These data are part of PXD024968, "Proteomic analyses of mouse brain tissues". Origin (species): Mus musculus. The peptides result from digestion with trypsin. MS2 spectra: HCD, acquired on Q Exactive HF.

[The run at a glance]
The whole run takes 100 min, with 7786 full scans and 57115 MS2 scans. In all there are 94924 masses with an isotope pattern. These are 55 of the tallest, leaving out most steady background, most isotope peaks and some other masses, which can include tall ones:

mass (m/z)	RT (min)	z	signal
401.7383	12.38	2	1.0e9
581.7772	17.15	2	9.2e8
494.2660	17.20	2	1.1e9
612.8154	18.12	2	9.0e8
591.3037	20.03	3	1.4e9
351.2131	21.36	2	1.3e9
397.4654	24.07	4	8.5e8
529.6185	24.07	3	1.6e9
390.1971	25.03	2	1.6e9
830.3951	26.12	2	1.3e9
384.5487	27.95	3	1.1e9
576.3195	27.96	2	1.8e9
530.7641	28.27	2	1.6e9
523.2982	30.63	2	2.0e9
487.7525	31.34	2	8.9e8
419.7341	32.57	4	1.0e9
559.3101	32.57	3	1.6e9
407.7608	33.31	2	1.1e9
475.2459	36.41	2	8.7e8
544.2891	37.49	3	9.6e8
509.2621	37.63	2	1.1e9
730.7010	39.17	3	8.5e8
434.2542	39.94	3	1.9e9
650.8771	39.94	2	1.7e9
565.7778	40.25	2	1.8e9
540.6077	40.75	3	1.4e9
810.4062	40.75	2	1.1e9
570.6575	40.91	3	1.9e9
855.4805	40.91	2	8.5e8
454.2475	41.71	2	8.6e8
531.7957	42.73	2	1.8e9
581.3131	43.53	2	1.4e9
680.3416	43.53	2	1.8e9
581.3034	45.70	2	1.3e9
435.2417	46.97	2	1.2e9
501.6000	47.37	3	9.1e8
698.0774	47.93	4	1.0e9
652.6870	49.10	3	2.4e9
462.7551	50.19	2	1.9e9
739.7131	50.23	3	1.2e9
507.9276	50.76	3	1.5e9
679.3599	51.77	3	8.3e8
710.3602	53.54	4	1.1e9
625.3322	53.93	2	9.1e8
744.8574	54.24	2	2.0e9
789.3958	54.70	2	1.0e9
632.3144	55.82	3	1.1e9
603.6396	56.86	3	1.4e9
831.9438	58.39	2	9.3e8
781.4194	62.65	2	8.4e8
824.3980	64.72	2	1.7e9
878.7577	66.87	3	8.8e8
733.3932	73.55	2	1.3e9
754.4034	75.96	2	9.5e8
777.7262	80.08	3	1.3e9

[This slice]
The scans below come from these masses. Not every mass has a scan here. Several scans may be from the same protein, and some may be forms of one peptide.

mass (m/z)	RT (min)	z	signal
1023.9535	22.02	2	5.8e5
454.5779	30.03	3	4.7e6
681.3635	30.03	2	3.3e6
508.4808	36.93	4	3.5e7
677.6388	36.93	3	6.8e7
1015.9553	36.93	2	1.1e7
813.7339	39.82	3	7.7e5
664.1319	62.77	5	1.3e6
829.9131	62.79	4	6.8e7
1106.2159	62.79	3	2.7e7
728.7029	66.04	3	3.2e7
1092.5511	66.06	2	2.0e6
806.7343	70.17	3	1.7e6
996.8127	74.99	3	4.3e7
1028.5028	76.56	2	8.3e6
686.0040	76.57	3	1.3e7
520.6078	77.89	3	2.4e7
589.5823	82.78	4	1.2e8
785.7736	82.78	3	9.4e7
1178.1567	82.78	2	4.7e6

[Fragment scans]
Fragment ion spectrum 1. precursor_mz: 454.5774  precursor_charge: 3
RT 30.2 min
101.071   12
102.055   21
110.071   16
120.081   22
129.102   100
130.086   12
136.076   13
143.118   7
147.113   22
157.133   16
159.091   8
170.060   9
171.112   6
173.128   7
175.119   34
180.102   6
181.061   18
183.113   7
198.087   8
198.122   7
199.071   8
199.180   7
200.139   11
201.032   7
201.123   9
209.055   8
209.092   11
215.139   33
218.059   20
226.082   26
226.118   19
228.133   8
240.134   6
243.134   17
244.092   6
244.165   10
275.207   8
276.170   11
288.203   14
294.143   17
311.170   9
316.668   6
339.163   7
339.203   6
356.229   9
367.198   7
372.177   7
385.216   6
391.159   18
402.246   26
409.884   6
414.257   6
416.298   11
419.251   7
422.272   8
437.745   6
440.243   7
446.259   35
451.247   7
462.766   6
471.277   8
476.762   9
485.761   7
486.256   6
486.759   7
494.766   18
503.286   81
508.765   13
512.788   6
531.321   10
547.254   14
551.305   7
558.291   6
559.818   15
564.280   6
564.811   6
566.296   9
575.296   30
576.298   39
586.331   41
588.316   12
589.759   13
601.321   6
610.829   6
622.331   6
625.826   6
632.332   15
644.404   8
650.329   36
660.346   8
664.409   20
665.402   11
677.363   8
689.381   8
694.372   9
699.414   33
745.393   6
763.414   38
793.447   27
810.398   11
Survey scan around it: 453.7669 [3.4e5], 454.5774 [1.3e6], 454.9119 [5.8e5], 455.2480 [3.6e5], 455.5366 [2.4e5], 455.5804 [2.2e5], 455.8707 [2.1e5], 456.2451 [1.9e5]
Rank 1: ENLNKLM[Oxidation]TNLR
Certainty: 99%
Identified fragments: 102.055 a1, 175.119 y1, 226.082 b2-H2O, 244.092 b2, 288.203 y2, 339.163 b3-H2O, 356.229 internal LNK, 385.216 y3-NH3, 402.246 y3, 414.257 y7-CH4SO²⁺, 437.745 y7-NH3²⁺, 446.259 y7²⁺, 494.766 y8-NH3²⁺, 551.305 y9-NH3²⁺, 559.818 y9²⁺, 586.331 y5-CH4SO, 650.329 y5, 699.414 y6-CH4SO, 763.414 y6

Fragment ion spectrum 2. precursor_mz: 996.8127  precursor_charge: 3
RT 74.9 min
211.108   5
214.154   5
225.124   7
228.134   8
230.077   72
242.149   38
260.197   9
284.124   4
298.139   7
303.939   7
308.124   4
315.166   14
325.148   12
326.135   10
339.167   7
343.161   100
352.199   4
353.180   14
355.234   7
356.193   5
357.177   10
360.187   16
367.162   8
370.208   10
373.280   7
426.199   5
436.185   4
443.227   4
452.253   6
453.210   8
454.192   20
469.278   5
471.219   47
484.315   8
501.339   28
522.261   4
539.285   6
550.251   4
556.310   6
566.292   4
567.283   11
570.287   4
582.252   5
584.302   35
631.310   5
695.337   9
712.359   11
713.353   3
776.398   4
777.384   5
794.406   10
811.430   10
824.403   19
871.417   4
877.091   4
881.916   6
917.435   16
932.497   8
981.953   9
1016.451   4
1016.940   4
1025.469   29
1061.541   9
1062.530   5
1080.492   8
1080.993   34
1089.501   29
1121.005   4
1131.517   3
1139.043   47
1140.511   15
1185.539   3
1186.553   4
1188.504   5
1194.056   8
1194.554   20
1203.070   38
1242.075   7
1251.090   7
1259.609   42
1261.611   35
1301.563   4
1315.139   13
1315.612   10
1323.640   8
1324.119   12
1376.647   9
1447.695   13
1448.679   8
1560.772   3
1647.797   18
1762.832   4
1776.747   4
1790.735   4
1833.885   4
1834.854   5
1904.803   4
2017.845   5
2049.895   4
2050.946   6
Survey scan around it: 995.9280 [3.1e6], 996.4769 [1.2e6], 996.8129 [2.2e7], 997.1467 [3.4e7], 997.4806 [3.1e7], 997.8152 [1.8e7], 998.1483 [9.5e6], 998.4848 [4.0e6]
Rank 1: NDLQLQVQSEADSLADAEERC[Carbamidomethyl]DQLIK
Certainty: 99%
Identified fragments: 214.154 internal LQ-CO, 228.134 internal QV, 230.077 b2, 242.149 internal LQ, 260.197 y2, 315.166 a3, 325.148 b3-H2O, 326.135 b3-NH3, 343.161 b3, 355.234 internal LQL, 356.193 internal QVQ, 357.177 internal DLQ, 370.208 internal QLQ, 373.280 y3, 443.227 a4, 453.210 b4-H2O, 454.192 b4-NH3, 469.278 internal QLQV, 471.219 b4, 484.315 y4-NH3, 501.339 y4, 556.310 a5, 566.292 b5-H2O, 567.283 b5-NH3, 584.302 b5, 631.310 y10²⁺, 695.337 b6-NH3, 712.359 b6, 776.398 y6, 794.406 b7-NH3, 811.430 b7, 824.403 y14²⁺, 881.916 y15²⁺, 917.435 y16²⁺, 932.497 y7, 981.953 y17²⁺, 1025.469 y18²⁺, 1061.541 y8, 1080.492 y19-H2O²⁺, 1080.993 y19-NH3²⁺, 1089.501 y19²⁺, 1139.043 y20²⁺, 1194.056 y21-H2O²⁺, 1194.554 y21-NH3²⁺, 1203.070 y21²⁺, 1251.090 y22-NH3²⁺, 1259.609 y22²⁺, 1261.611 y10, 1323.640 y23²⁺, 1376.647 y11, 1447.695 y12, 1560.772 y13, 1647.797 y14, 1762.832 y15

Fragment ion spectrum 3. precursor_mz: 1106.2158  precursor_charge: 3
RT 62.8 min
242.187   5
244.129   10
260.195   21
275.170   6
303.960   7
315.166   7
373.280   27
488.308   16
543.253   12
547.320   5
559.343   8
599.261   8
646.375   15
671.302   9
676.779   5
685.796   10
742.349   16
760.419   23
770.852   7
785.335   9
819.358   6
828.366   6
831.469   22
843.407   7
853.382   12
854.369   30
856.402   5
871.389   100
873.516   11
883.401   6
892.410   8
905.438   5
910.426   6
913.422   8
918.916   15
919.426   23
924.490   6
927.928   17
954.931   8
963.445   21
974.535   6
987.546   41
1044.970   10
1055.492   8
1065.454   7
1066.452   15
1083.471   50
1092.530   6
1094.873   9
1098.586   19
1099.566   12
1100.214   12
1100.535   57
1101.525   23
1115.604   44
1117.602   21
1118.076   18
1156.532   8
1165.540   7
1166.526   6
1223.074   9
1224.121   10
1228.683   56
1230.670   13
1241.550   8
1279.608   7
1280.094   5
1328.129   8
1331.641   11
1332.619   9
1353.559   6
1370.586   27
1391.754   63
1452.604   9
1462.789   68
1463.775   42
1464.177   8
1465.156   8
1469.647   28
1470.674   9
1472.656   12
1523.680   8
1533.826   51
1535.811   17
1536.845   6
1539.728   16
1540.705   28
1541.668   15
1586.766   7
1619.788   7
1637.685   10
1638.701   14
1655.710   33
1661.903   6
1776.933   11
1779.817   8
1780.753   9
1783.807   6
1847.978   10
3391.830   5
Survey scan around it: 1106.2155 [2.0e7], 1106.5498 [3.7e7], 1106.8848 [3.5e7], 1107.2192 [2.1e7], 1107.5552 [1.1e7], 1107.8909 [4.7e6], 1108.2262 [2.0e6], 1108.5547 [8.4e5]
Rank 1: QREEQAEPDGTEVADKAAYLQNLNSADLLK
Certainty: 99%
Identified fragments: 242.187 y2-H2O, 244.129 internal DK, 260.195 y2, 315.166 internal ADK, 373.280 y3, 488.308 y4, 543.253 b4, 559.343 y5, 646.375 y6, 671.302 b5, 676.779 b12-H2O²⁺, 685.796 b12²⁺, 742.349 b6, 760.419 y7, 770.852 b14²⁺, 819.358 b15-H2O²⁺, 828.366 b15²⁺, 831.469 y15²⁺, 853.382 b7-H2O, 854.369 b7-NH3, 871.389 b7, 873.516 y8, 883.401 b16-H2O²⁺, 892.410 b16²⁺, 918.916 b17-H2O²⁺, 919.426 b17-NH3²⁺, 924.490 y17²⁺, 927.928 b17²⁺, 954.931 b18-NH3²⁺, 963.445 b18²⁺, 987.546 y9, 1044.970 b19²⁺, 1065.454 b9-H2O, 1066.452 b9-NH3, 1083.471 b9, 1092.530 b20-H2O²⁺, 1098.586 y10-NH3, 1100.214 parent-H2O³⁺, 1100.535 parent-NH3³⁺, 1101.525 b20²⁺, 1115.604 y10, 1117.602 y21²⁺, 1156.532 b21-H2O²⁺, 1165.540 b21²⁺, 1228.683 y11, 1241.550 b11, 1353.559 b12-NH3, 1370.586 b12, 1391.754 y12, 1452.604 b13-NH3, 1462.789 y13, 1464.177 b27-NH3²⁺, 1469.647 b13, 1472.656 b27²⁺, 1523.680 b14-NH3, 1533.826 y14, 1540.705 b14, 1637.685 b15-H2O, 1638.701 b15-NH3, 1655.710 b15, 1661.903 y15, 1776.933 y16, 1783.807 b16, 1847.978 y17

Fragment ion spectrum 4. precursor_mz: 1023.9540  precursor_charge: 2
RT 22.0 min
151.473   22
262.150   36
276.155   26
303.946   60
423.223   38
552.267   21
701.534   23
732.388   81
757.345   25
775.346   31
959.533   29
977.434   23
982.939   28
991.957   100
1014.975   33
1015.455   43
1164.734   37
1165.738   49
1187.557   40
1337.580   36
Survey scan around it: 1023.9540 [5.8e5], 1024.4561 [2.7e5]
Rank 1: SAETEKEMANM[Oxidation]KEEFEK
Certainty: 80%
Other contenders: SAETEKEM[Oxidation]ANMKEEFEK (10%)
Too few site-determining ions to place the modification firmly.
Identified fragments (first sequence): 276.155 y2, 423.223 y3, 552.267 y4, 775.346 b7, 977.434 b9, 991.957 parent-CH4SO²⁺

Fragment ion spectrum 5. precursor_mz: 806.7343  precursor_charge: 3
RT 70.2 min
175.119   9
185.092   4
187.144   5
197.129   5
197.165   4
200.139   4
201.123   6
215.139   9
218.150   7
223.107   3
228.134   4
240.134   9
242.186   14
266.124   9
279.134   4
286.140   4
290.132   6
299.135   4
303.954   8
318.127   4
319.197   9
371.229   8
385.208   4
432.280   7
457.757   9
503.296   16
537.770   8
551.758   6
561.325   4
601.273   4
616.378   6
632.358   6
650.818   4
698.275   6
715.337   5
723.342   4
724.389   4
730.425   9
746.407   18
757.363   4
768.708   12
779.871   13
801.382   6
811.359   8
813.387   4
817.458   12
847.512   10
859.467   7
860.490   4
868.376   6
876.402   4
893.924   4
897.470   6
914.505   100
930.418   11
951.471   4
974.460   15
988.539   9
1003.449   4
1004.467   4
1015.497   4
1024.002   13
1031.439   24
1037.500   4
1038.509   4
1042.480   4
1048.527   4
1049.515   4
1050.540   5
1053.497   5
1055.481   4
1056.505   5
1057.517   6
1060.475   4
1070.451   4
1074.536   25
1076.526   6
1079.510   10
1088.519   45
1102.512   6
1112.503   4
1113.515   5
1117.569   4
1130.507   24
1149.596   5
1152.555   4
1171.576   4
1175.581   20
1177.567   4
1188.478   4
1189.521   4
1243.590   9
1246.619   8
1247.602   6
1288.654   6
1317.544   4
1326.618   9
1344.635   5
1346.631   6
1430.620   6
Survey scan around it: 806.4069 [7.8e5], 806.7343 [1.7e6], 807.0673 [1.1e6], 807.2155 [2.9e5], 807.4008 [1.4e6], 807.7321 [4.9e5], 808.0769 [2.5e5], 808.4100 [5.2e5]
Rank 1: IKEVTERAEDEEEINAELTAK as its M+1 isotope
Certainty: 90%
Identified fragments: 200.139 y2-H2O, 201.123 y2-NH3, 218.150 y2, 242.186 b2, 319.197 y3, 371.229 b3, 432.280 y4, 561.325 y5, 632.358 y6, 650.818 b11²⁺, 715.337 b12²⁺, 746.407 y7, 768.708 y20³⁺, 779.871 b13²⁺, 974.460 y17²⁺, 988.539 y9, 1015.497 y18-NH3²⁺, 1024.002 y18²⁺, 1079.510 y19-H2O²⁺, 1088.519 y19²⁺, 1117.569 y10, 1152.555 y20²⁺, 1171.576 b10, 1246.619 y11, 1344.635 y12-NH3

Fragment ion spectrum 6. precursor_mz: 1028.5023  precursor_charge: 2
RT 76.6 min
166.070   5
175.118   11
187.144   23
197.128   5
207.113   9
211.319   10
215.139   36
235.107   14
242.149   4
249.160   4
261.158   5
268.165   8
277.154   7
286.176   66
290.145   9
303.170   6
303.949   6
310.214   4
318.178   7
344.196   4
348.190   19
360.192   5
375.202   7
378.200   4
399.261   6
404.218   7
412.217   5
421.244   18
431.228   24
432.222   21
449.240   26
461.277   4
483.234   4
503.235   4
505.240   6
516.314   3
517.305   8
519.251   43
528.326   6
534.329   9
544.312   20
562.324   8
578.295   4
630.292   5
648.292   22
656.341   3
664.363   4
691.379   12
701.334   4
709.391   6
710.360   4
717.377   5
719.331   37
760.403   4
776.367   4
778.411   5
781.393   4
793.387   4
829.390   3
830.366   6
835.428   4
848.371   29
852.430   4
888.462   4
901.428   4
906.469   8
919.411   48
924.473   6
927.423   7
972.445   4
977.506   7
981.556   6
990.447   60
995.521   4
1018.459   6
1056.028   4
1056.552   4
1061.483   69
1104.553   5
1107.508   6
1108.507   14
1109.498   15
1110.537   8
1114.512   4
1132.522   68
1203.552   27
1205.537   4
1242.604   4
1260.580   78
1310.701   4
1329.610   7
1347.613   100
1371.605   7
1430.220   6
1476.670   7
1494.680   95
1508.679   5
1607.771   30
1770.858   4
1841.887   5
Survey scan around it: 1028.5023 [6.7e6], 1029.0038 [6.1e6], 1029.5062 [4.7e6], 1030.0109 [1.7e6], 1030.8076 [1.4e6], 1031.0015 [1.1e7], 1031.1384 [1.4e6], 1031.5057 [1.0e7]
Rank 1: TLAYLFSGAAAAAEAESGGGGGK
Certainty: 99%
Identified fragments: 187.144 a2, 197.128 b2-H2O, 207.113 internal AY-CO, 215.139 b2, 235.107 internal AY, 249.160 internal YL-CO, 261.158 y3, 268.165 b3-H2O, 277.154 internal YL, 286.176 b3, 318.178 y4, 348.190 internal LAY, 375.202 y5, 421.244 a4, 431.228 b4-H2O, 432.222 y6, 449.240 b4, 461.277 internal LAYL, 519.251 y7, 534.329 a5, 544.312 b5-H2O, 562.324 b5, 648.292 y8, 691.379 b6-H2O, 709.391 b6, 719.331 y9, 778.411 b7-H2O, 830.366 y10-H2O, 835.428 b8-H2O, 848.371 y10, 906.469 b9-H2O, 919.411 y11, 924.473 b9, 972.445 y12-H2O, 977.506 b10-H2O, 990.447 y12, 995.521 b10, 1061.483 y13, 1114.512 y14-H2O, 1132.522 y14, 1203.552 y15, 1260.580 y16, 1329.610 y17-H2O, 1347.613 y17, 1476.670 y18-H2O, 1494.680 y18, 1607.771 y19

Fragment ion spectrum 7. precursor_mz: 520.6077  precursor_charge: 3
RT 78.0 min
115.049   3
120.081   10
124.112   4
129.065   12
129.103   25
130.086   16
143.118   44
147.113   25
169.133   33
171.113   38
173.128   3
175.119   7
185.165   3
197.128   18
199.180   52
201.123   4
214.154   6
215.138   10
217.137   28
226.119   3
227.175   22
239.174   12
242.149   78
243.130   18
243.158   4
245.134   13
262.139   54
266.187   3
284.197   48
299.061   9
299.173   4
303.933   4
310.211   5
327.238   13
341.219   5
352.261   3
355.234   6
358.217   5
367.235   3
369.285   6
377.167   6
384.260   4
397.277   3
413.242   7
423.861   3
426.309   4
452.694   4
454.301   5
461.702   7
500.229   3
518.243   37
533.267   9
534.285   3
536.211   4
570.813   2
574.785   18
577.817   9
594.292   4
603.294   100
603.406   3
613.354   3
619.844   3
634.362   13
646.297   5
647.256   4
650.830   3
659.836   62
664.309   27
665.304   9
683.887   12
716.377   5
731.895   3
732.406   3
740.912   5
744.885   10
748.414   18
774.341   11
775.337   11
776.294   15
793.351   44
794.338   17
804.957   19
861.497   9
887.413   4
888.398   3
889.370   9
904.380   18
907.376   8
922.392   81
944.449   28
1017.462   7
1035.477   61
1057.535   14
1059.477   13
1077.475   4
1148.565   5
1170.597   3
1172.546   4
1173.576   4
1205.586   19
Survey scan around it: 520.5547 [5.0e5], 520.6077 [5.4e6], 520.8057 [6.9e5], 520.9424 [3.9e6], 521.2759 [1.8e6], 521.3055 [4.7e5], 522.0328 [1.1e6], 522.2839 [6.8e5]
Rank 1: AGLLGLLEEMRDDK
Certainty: 99%
Identified fragments: 129.065 b2, 129.103 y1-H2O, 130.086 y1-NH3, 143.118 internal GL-CO, 147.113 y1, 171.113 internal GL, 199.180 internal LL-CO, 214.154 a3, 227.175 internal LL, 242.149 b3, 262.139 y2, 284.197 internal GLL, 327.238 a4, 341.219 internal GLLG, 355.234 b4, 377.167 y3, 397.277 internal LLGL, 413.242 internal GLLE, 452.694 y7-H2O²⁺, 461.702 y7²⁺, 518.243 y8²⁺, 533.267 y4, 574.785 y9²⁺, 594.292 y10-H2O²⁺, 603.294 y10²⁺, 646.297 y5-H2O, 650.830 y11-H2O²⁺, 659.836 y11²⁺, 664.309 y5, 716.377 y12²⁺, 744.885 y13²⁺, 775.337 y6-H2O, 793.351 y6, 904.380 y7-H2O, 922.392 y7, 1017.462 y8-H2O, 1035.477 y8, 1148.565 y9, 1205.586 y10

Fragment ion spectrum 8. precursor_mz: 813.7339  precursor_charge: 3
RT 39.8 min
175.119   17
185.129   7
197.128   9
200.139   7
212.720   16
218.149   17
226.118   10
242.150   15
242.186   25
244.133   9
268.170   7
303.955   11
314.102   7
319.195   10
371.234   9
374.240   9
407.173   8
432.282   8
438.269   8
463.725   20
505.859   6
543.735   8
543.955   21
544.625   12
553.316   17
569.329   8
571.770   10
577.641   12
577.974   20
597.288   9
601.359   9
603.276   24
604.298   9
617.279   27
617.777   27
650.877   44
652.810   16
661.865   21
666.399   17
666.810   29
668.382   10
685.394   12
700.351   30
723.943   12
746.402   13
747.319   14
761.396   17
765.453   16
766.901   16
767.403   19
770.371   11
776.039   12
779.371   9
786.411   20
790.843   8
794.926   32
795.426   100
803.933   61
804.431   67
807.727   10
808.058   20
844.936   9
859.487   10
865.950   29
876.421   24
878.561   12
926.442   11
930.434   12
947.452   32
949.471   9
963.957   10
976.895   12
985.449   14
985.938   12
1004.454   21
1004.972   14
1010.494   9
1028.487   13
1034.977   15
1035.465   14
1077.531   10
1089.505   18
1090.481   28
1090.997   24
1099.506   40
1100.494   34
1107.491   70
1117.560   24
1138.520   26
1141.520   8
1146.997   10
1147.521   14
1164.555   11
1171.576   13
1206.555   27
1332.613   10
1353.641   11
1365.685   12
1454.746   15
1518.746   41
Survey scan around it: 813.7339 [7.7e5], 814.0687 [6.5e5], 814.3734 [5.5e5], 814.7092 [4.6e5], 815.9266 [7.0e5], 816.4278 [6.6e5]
Rank 1: IKEVTERAEDEEEINAELTAK + a sodium ion in place of a proton (+21.982 Da) (site open)
Certainty: 90%
Identified fragments: 200.139 y2-H2O, 218.149 y2, 242.186 b2, 319.195 y3, 371.234 b3, 432.282 y4, 652.810 b11-H2O²⁺, 746.402 y7, 776.039 y20³⁺, 790.843 b13²⁺, 807.727 parent-H2O³⁺, 808.058 parent-NH3³⁺, 859.487 y8, 985.449 y17²⁺, 1004.454 b17²⁺, 1034.977 y18²⁺, 1090.481 y19-H2O²⁺, 1090.997 y19-NH3²⁺, 1099.506 y19²⁺, 1117.560 y10, 1138.520 b20-NH3²⁺, 1171.576 b10

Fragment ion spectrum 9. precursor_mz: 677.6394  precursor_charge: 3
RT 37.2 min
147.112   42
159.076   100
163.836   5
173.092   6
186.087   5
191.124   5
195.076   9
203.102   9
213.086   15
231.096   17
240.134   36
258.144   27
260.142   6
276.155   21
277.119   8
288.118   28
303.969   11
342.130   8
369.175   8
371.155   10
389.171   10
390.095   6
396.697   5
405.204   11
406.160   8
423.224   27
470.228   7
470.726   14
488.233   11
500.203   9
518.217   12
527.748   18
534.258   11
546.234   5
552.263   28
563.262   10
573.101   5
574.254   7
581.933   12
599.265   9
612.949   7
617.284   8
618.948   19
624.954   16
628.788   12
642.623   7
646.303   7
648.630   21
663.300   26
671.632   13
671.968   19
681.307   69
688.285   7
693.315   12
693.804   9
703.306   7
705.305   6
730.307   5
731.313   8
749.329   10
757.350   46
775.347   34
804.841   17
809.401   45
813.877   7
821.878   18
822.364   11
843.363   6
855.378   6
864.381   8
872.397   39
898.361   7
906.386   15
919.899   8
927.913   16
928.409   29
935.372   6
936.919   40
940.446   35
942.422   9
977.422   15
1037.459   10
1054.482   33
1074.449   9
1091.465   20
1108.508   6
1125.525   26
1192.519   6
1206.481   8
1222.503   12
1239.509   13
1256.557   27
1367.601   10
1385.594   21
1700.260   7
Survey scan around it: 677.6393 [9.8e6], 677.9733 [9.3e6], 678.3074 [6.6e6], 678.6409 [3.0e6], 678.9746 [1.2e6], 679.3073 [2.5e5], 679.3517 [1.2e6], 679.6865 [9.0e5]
Rank 1: SAETEKEMANMKEEFEK
Certainty: 99%
Identified fragments: 147.112 y1, 159.076 b2, 186.087 internal AN, 203.102 internal ET-CO, 213.086 internal ET-H2O, 231.096 internal ET, 258.144 y2-H2O, 260.142 internal MK, 276.155 y2, 277.119 internal EF, 288.118 b3, 371.155 b4-H2O, 389.171 b4, 396.697 y6-NH3²⁺, 405.204 y6²⁺, 406.160 internal EEF, 423.224 y3, 470.726 y7²⁺, 488.233 internal ETEK, 500.203 b5-H2O, 518.217 b5, 527.748 y8²⁺, 534.258 y4-H2O, 546.234 b10²⁺, 552.263 y4, 563.262 y9²⁺, 581.933 y14³⁺, 628.788 y10²⁺, 646.303 b6, 648.630 y16³⁺, 663.300 y5-H2O, 671.632 parent-H2O³⁺, 671.968 parent-NH3³⁺, 681.307 y5, 693.315 y11²⁺, 731.313 b13-H2O²⁺, 757.350 y12²⁺, 775.347 b7, 804.841 b14²⁺, 809.401 y6, 821.878 y13²⁺, 872.397 y14²⁺, 906.386 b8, 927.913 y15-H2O²⁺, 928.409 y15-NH3²⁺, 936.919 y15²⁺, 940.446 y7, 977.422 b9, 1037.459 y8-NH3, 1054.482 y8, 1074.449 b10-NH3, 1091.465 b10, 1108.508 y9-NH3, 1125.525 y9, 1222.503 b11, 1256.557 y10, 1367.601 y11-H2O, 1385.594 y11

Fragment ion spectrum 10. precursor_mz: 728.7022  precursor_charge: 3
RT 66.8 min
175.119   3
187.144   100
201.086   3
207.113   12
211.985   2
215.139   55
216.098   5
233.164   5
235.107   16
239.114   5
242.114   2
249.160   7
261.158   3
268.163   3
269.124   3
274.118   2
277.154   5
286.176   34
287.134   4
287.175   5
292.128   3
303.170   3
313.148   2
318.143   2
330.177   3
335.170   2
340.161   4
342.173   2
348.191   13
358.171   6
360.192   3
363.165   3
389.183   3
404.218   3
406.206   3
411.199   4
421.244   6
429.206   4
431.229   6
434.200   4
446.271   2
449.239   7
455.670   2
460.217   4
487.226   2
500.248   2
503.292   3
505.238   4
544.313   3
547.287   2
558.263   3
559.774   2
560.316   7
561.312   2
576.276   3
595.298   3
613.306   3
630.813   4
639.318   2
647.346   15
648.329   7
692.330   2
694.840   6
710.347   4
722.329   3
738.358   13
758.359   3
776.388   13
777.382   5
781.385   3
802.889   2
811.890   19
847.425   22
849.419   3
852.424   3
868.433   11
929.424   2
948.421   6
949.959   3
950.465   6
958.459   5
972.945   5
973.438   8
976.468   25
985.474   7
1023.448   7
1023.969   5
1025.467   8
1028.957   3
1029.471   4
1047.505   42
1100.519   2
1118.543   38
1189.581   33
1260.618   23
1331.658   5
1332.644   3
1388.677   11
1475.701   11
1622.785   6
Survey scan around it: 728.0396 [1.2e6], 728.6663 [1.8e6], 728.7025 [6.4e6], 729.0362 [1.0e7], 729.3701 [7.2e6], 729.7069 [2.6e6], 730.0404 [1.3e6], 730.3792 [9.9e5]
Against scan 6, the neutral mass is about 128.09 Da heavier. Shared peaks include that scan's b2, b3 and b4. Moved by the same mass: scan 6's y4 to 446.271 (y5 here), y5 to 503.292 (y6 here), y6 to 560.316 (y7 here), y7 to 647.346 (y8 here), y8 to 776.388 (y9 here).
Rank 1: TLAYLFSGAAAAAEAESGGGGGKK
Certainty: 99%
Identified fragments: 187.144 a2, 201.086 internal AE, 207.113 internal AY-CO, 215.139 b2, 216.098 internal SGA, 233.164 internal LF-CO, 235.107 internal AY, 249.160 internal YL-CO, 261.158 internal LF, 268.163 b3-H2O, 274.118 internal FSG-H2O, 277.154 internal YL, 286.176 b3, 287.134 internal SGAA, 292.128 internal FSG, 348.191 internal LAY, 363.165 internal FSGA, 421.244 a4, 431.229 b4-H2O, 446.271 y5, 449.239 b4, 503.292 y6, 544.313 b5-H2O, 559.774 y13²⁺, 560.316 y7, 595.298 y14²⁺, 630.813 y15²⁺, 647.346 y8, 694.840 y17²⁺, 738.358 y18²⁺, 776.388 y9, 802.889 y19-H2O²⁺, 811.890 y19²⁺, 847.425 y10, 868.433 y20²⁺, 949.959 y21²⁺, 950.465 y21²⁺ M+1, 958.459 y11-H2O, 976.468 y11, 985.474 y22²⁺, 1047.505 y12, 1118.543 y13, 1189.581 y14, 1260.618 y15, 1331.658 y16, 1388.677 y17, 1475.701 y18, 1622.785 y19

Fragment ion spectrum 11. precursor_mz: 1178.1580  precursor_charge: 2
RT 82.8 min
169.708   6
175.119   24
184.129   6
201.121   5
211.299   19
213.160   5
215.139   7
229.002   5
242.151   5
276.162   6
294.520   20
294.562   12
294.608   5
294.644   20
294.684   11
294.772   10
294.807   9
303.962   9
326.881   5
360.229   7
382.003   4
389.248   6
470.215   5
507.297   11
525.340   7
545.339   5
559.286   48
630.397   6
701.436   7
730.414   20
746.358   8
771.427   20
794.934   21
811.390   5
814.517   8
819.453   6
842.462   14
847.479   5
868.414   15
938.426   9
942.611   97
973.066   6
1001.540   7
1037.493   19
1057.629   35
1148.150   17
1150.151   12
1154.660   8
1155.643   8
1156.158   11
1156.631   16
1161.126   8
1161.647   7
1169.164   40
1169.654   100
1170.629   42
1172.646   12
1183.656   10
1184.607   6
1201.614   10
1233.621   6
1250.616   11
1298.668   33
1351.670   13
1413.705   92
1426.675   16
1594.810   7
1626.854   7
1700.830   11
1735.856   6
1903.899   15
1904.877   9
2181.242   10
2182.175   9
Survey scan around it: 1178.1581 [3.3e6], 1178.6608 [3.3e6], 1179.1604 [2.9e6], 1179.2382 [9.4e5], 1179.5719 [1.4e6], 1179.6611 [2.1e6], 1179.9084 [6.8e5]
Against scan 7, the neutral mass is about 795.50 Da heavier. The peaks in common include that scan's b3. Shifted by that mass: scan 7's y1 to 942.611 (y8 here), y2 to 1057.629 (y9 here), y3 to 1172.646 (y10 here).
Rank 1: AGLLGLLEEMRDDKLAQLITR
Certainty: 99%
Identified fragments: 175.119 y1, 215.139 internal IT, 242.151 b3, 276.162 y2, 389.248 y3, 525.340 b6, 630.397 y5, 701.436 y6, 730.414 y12²⁺, 794.934 y13²⁺, 814.517 y7, 942.611 y8, 1057.629 y9, 1154.660 y10-H2O, 1155.643 y10-NH3, 1169.164 parent-H2O²⁺, 1169.654 parent-NH3²⁺, 1172.646 y10, 1183.656 b11, 1298.668 b12, 1413.705 b13, 1700.830 y14-NH3

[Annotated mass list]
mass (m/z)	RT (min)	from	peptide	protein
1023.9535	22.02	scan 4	SAETEKEMANM[Oxidation]KEEFEK (site uncertain)	Myh1
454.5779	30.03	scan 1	ENLNKLM[Oxidation]TNLR	Myh1 (or a close relative)
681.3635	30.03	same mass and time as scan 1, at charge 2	ENLNKLM[Oxidation]TNLR	Myh1 (or a close relative)
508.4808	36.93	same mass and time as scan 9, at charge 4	SAETEKEMANMKEEFEK	Myh1
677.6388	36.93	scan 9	SAETEKEMANMKEEFEK	Myh1
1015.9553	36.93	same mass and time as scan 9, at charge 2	SAETEKEMANMKEEFEK	Myh1
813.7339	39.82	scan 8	IKEVTERAEDEEEINAELTAK with a sodium ion in place of a proton (+21.982 Da) (unlocalised)	Myh1 (or a close relative)
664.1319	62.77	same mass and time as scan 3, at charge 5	QREEQAEPDGTEVADKAAYLQNLNSADLLK	Myh1
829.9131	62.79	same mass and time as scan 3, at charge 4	QREEQAEPDGTEVADKAAYLQNLNSADLLK	Myh1
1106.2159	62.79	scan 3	QREEQAEPDGTEVADKAAYLQNLNSADLLK	Myh1
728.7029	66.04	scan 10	TLAYLFSGAAAAAEAESGGGGGKK	Myh1
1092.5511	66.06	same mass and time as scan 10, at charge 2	TLAYLFSGAAAAAEAESGGGGGKK	Myh1
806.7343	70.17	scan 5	IKEVTERAEDEEEINAELTAK as its M+1 isotope	Myh1 (or a close relative)
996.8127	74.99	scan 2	NDLQLQVQSEADSLADAEERC[Carbamidomethyl]DQLIK	Myh1
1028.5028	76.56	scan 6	TLAYLFSGAAAAAEAESGGGGGK	Myh1
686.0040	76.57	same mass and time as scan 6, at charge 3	TLAYLFSGAAAAAEAESGGGGGK	Myh1
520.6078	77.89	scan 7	AGLLGLLEEMRDDK	Myh1 (or a close relative)
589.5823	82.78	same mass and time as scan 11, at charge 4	AGLLGLLEEMRDDKLAQLITR	Myh1 (or a close relative)
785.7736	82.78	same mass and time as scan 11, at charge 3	AGLLGLLEEMRDDKLAQLITR	Myh1 (or a close relative)
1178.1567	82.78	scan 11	AGLLGLLEEMRDDKLAQLITR	Myh1 (or a close relative)

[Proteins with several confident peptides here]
- Scans 1, 2, 3, 4, 5, 6, 7, 8, 9, 10 and 11: 9 peptides of Myosin-1 (Myh1, Q5SX40). These scans cover residues 371-400, 619-642, 660-670, 774-794, 849-865, 892-917 and 926-946 of its 1942 residues. 4 of the peptides could also come from a close relative.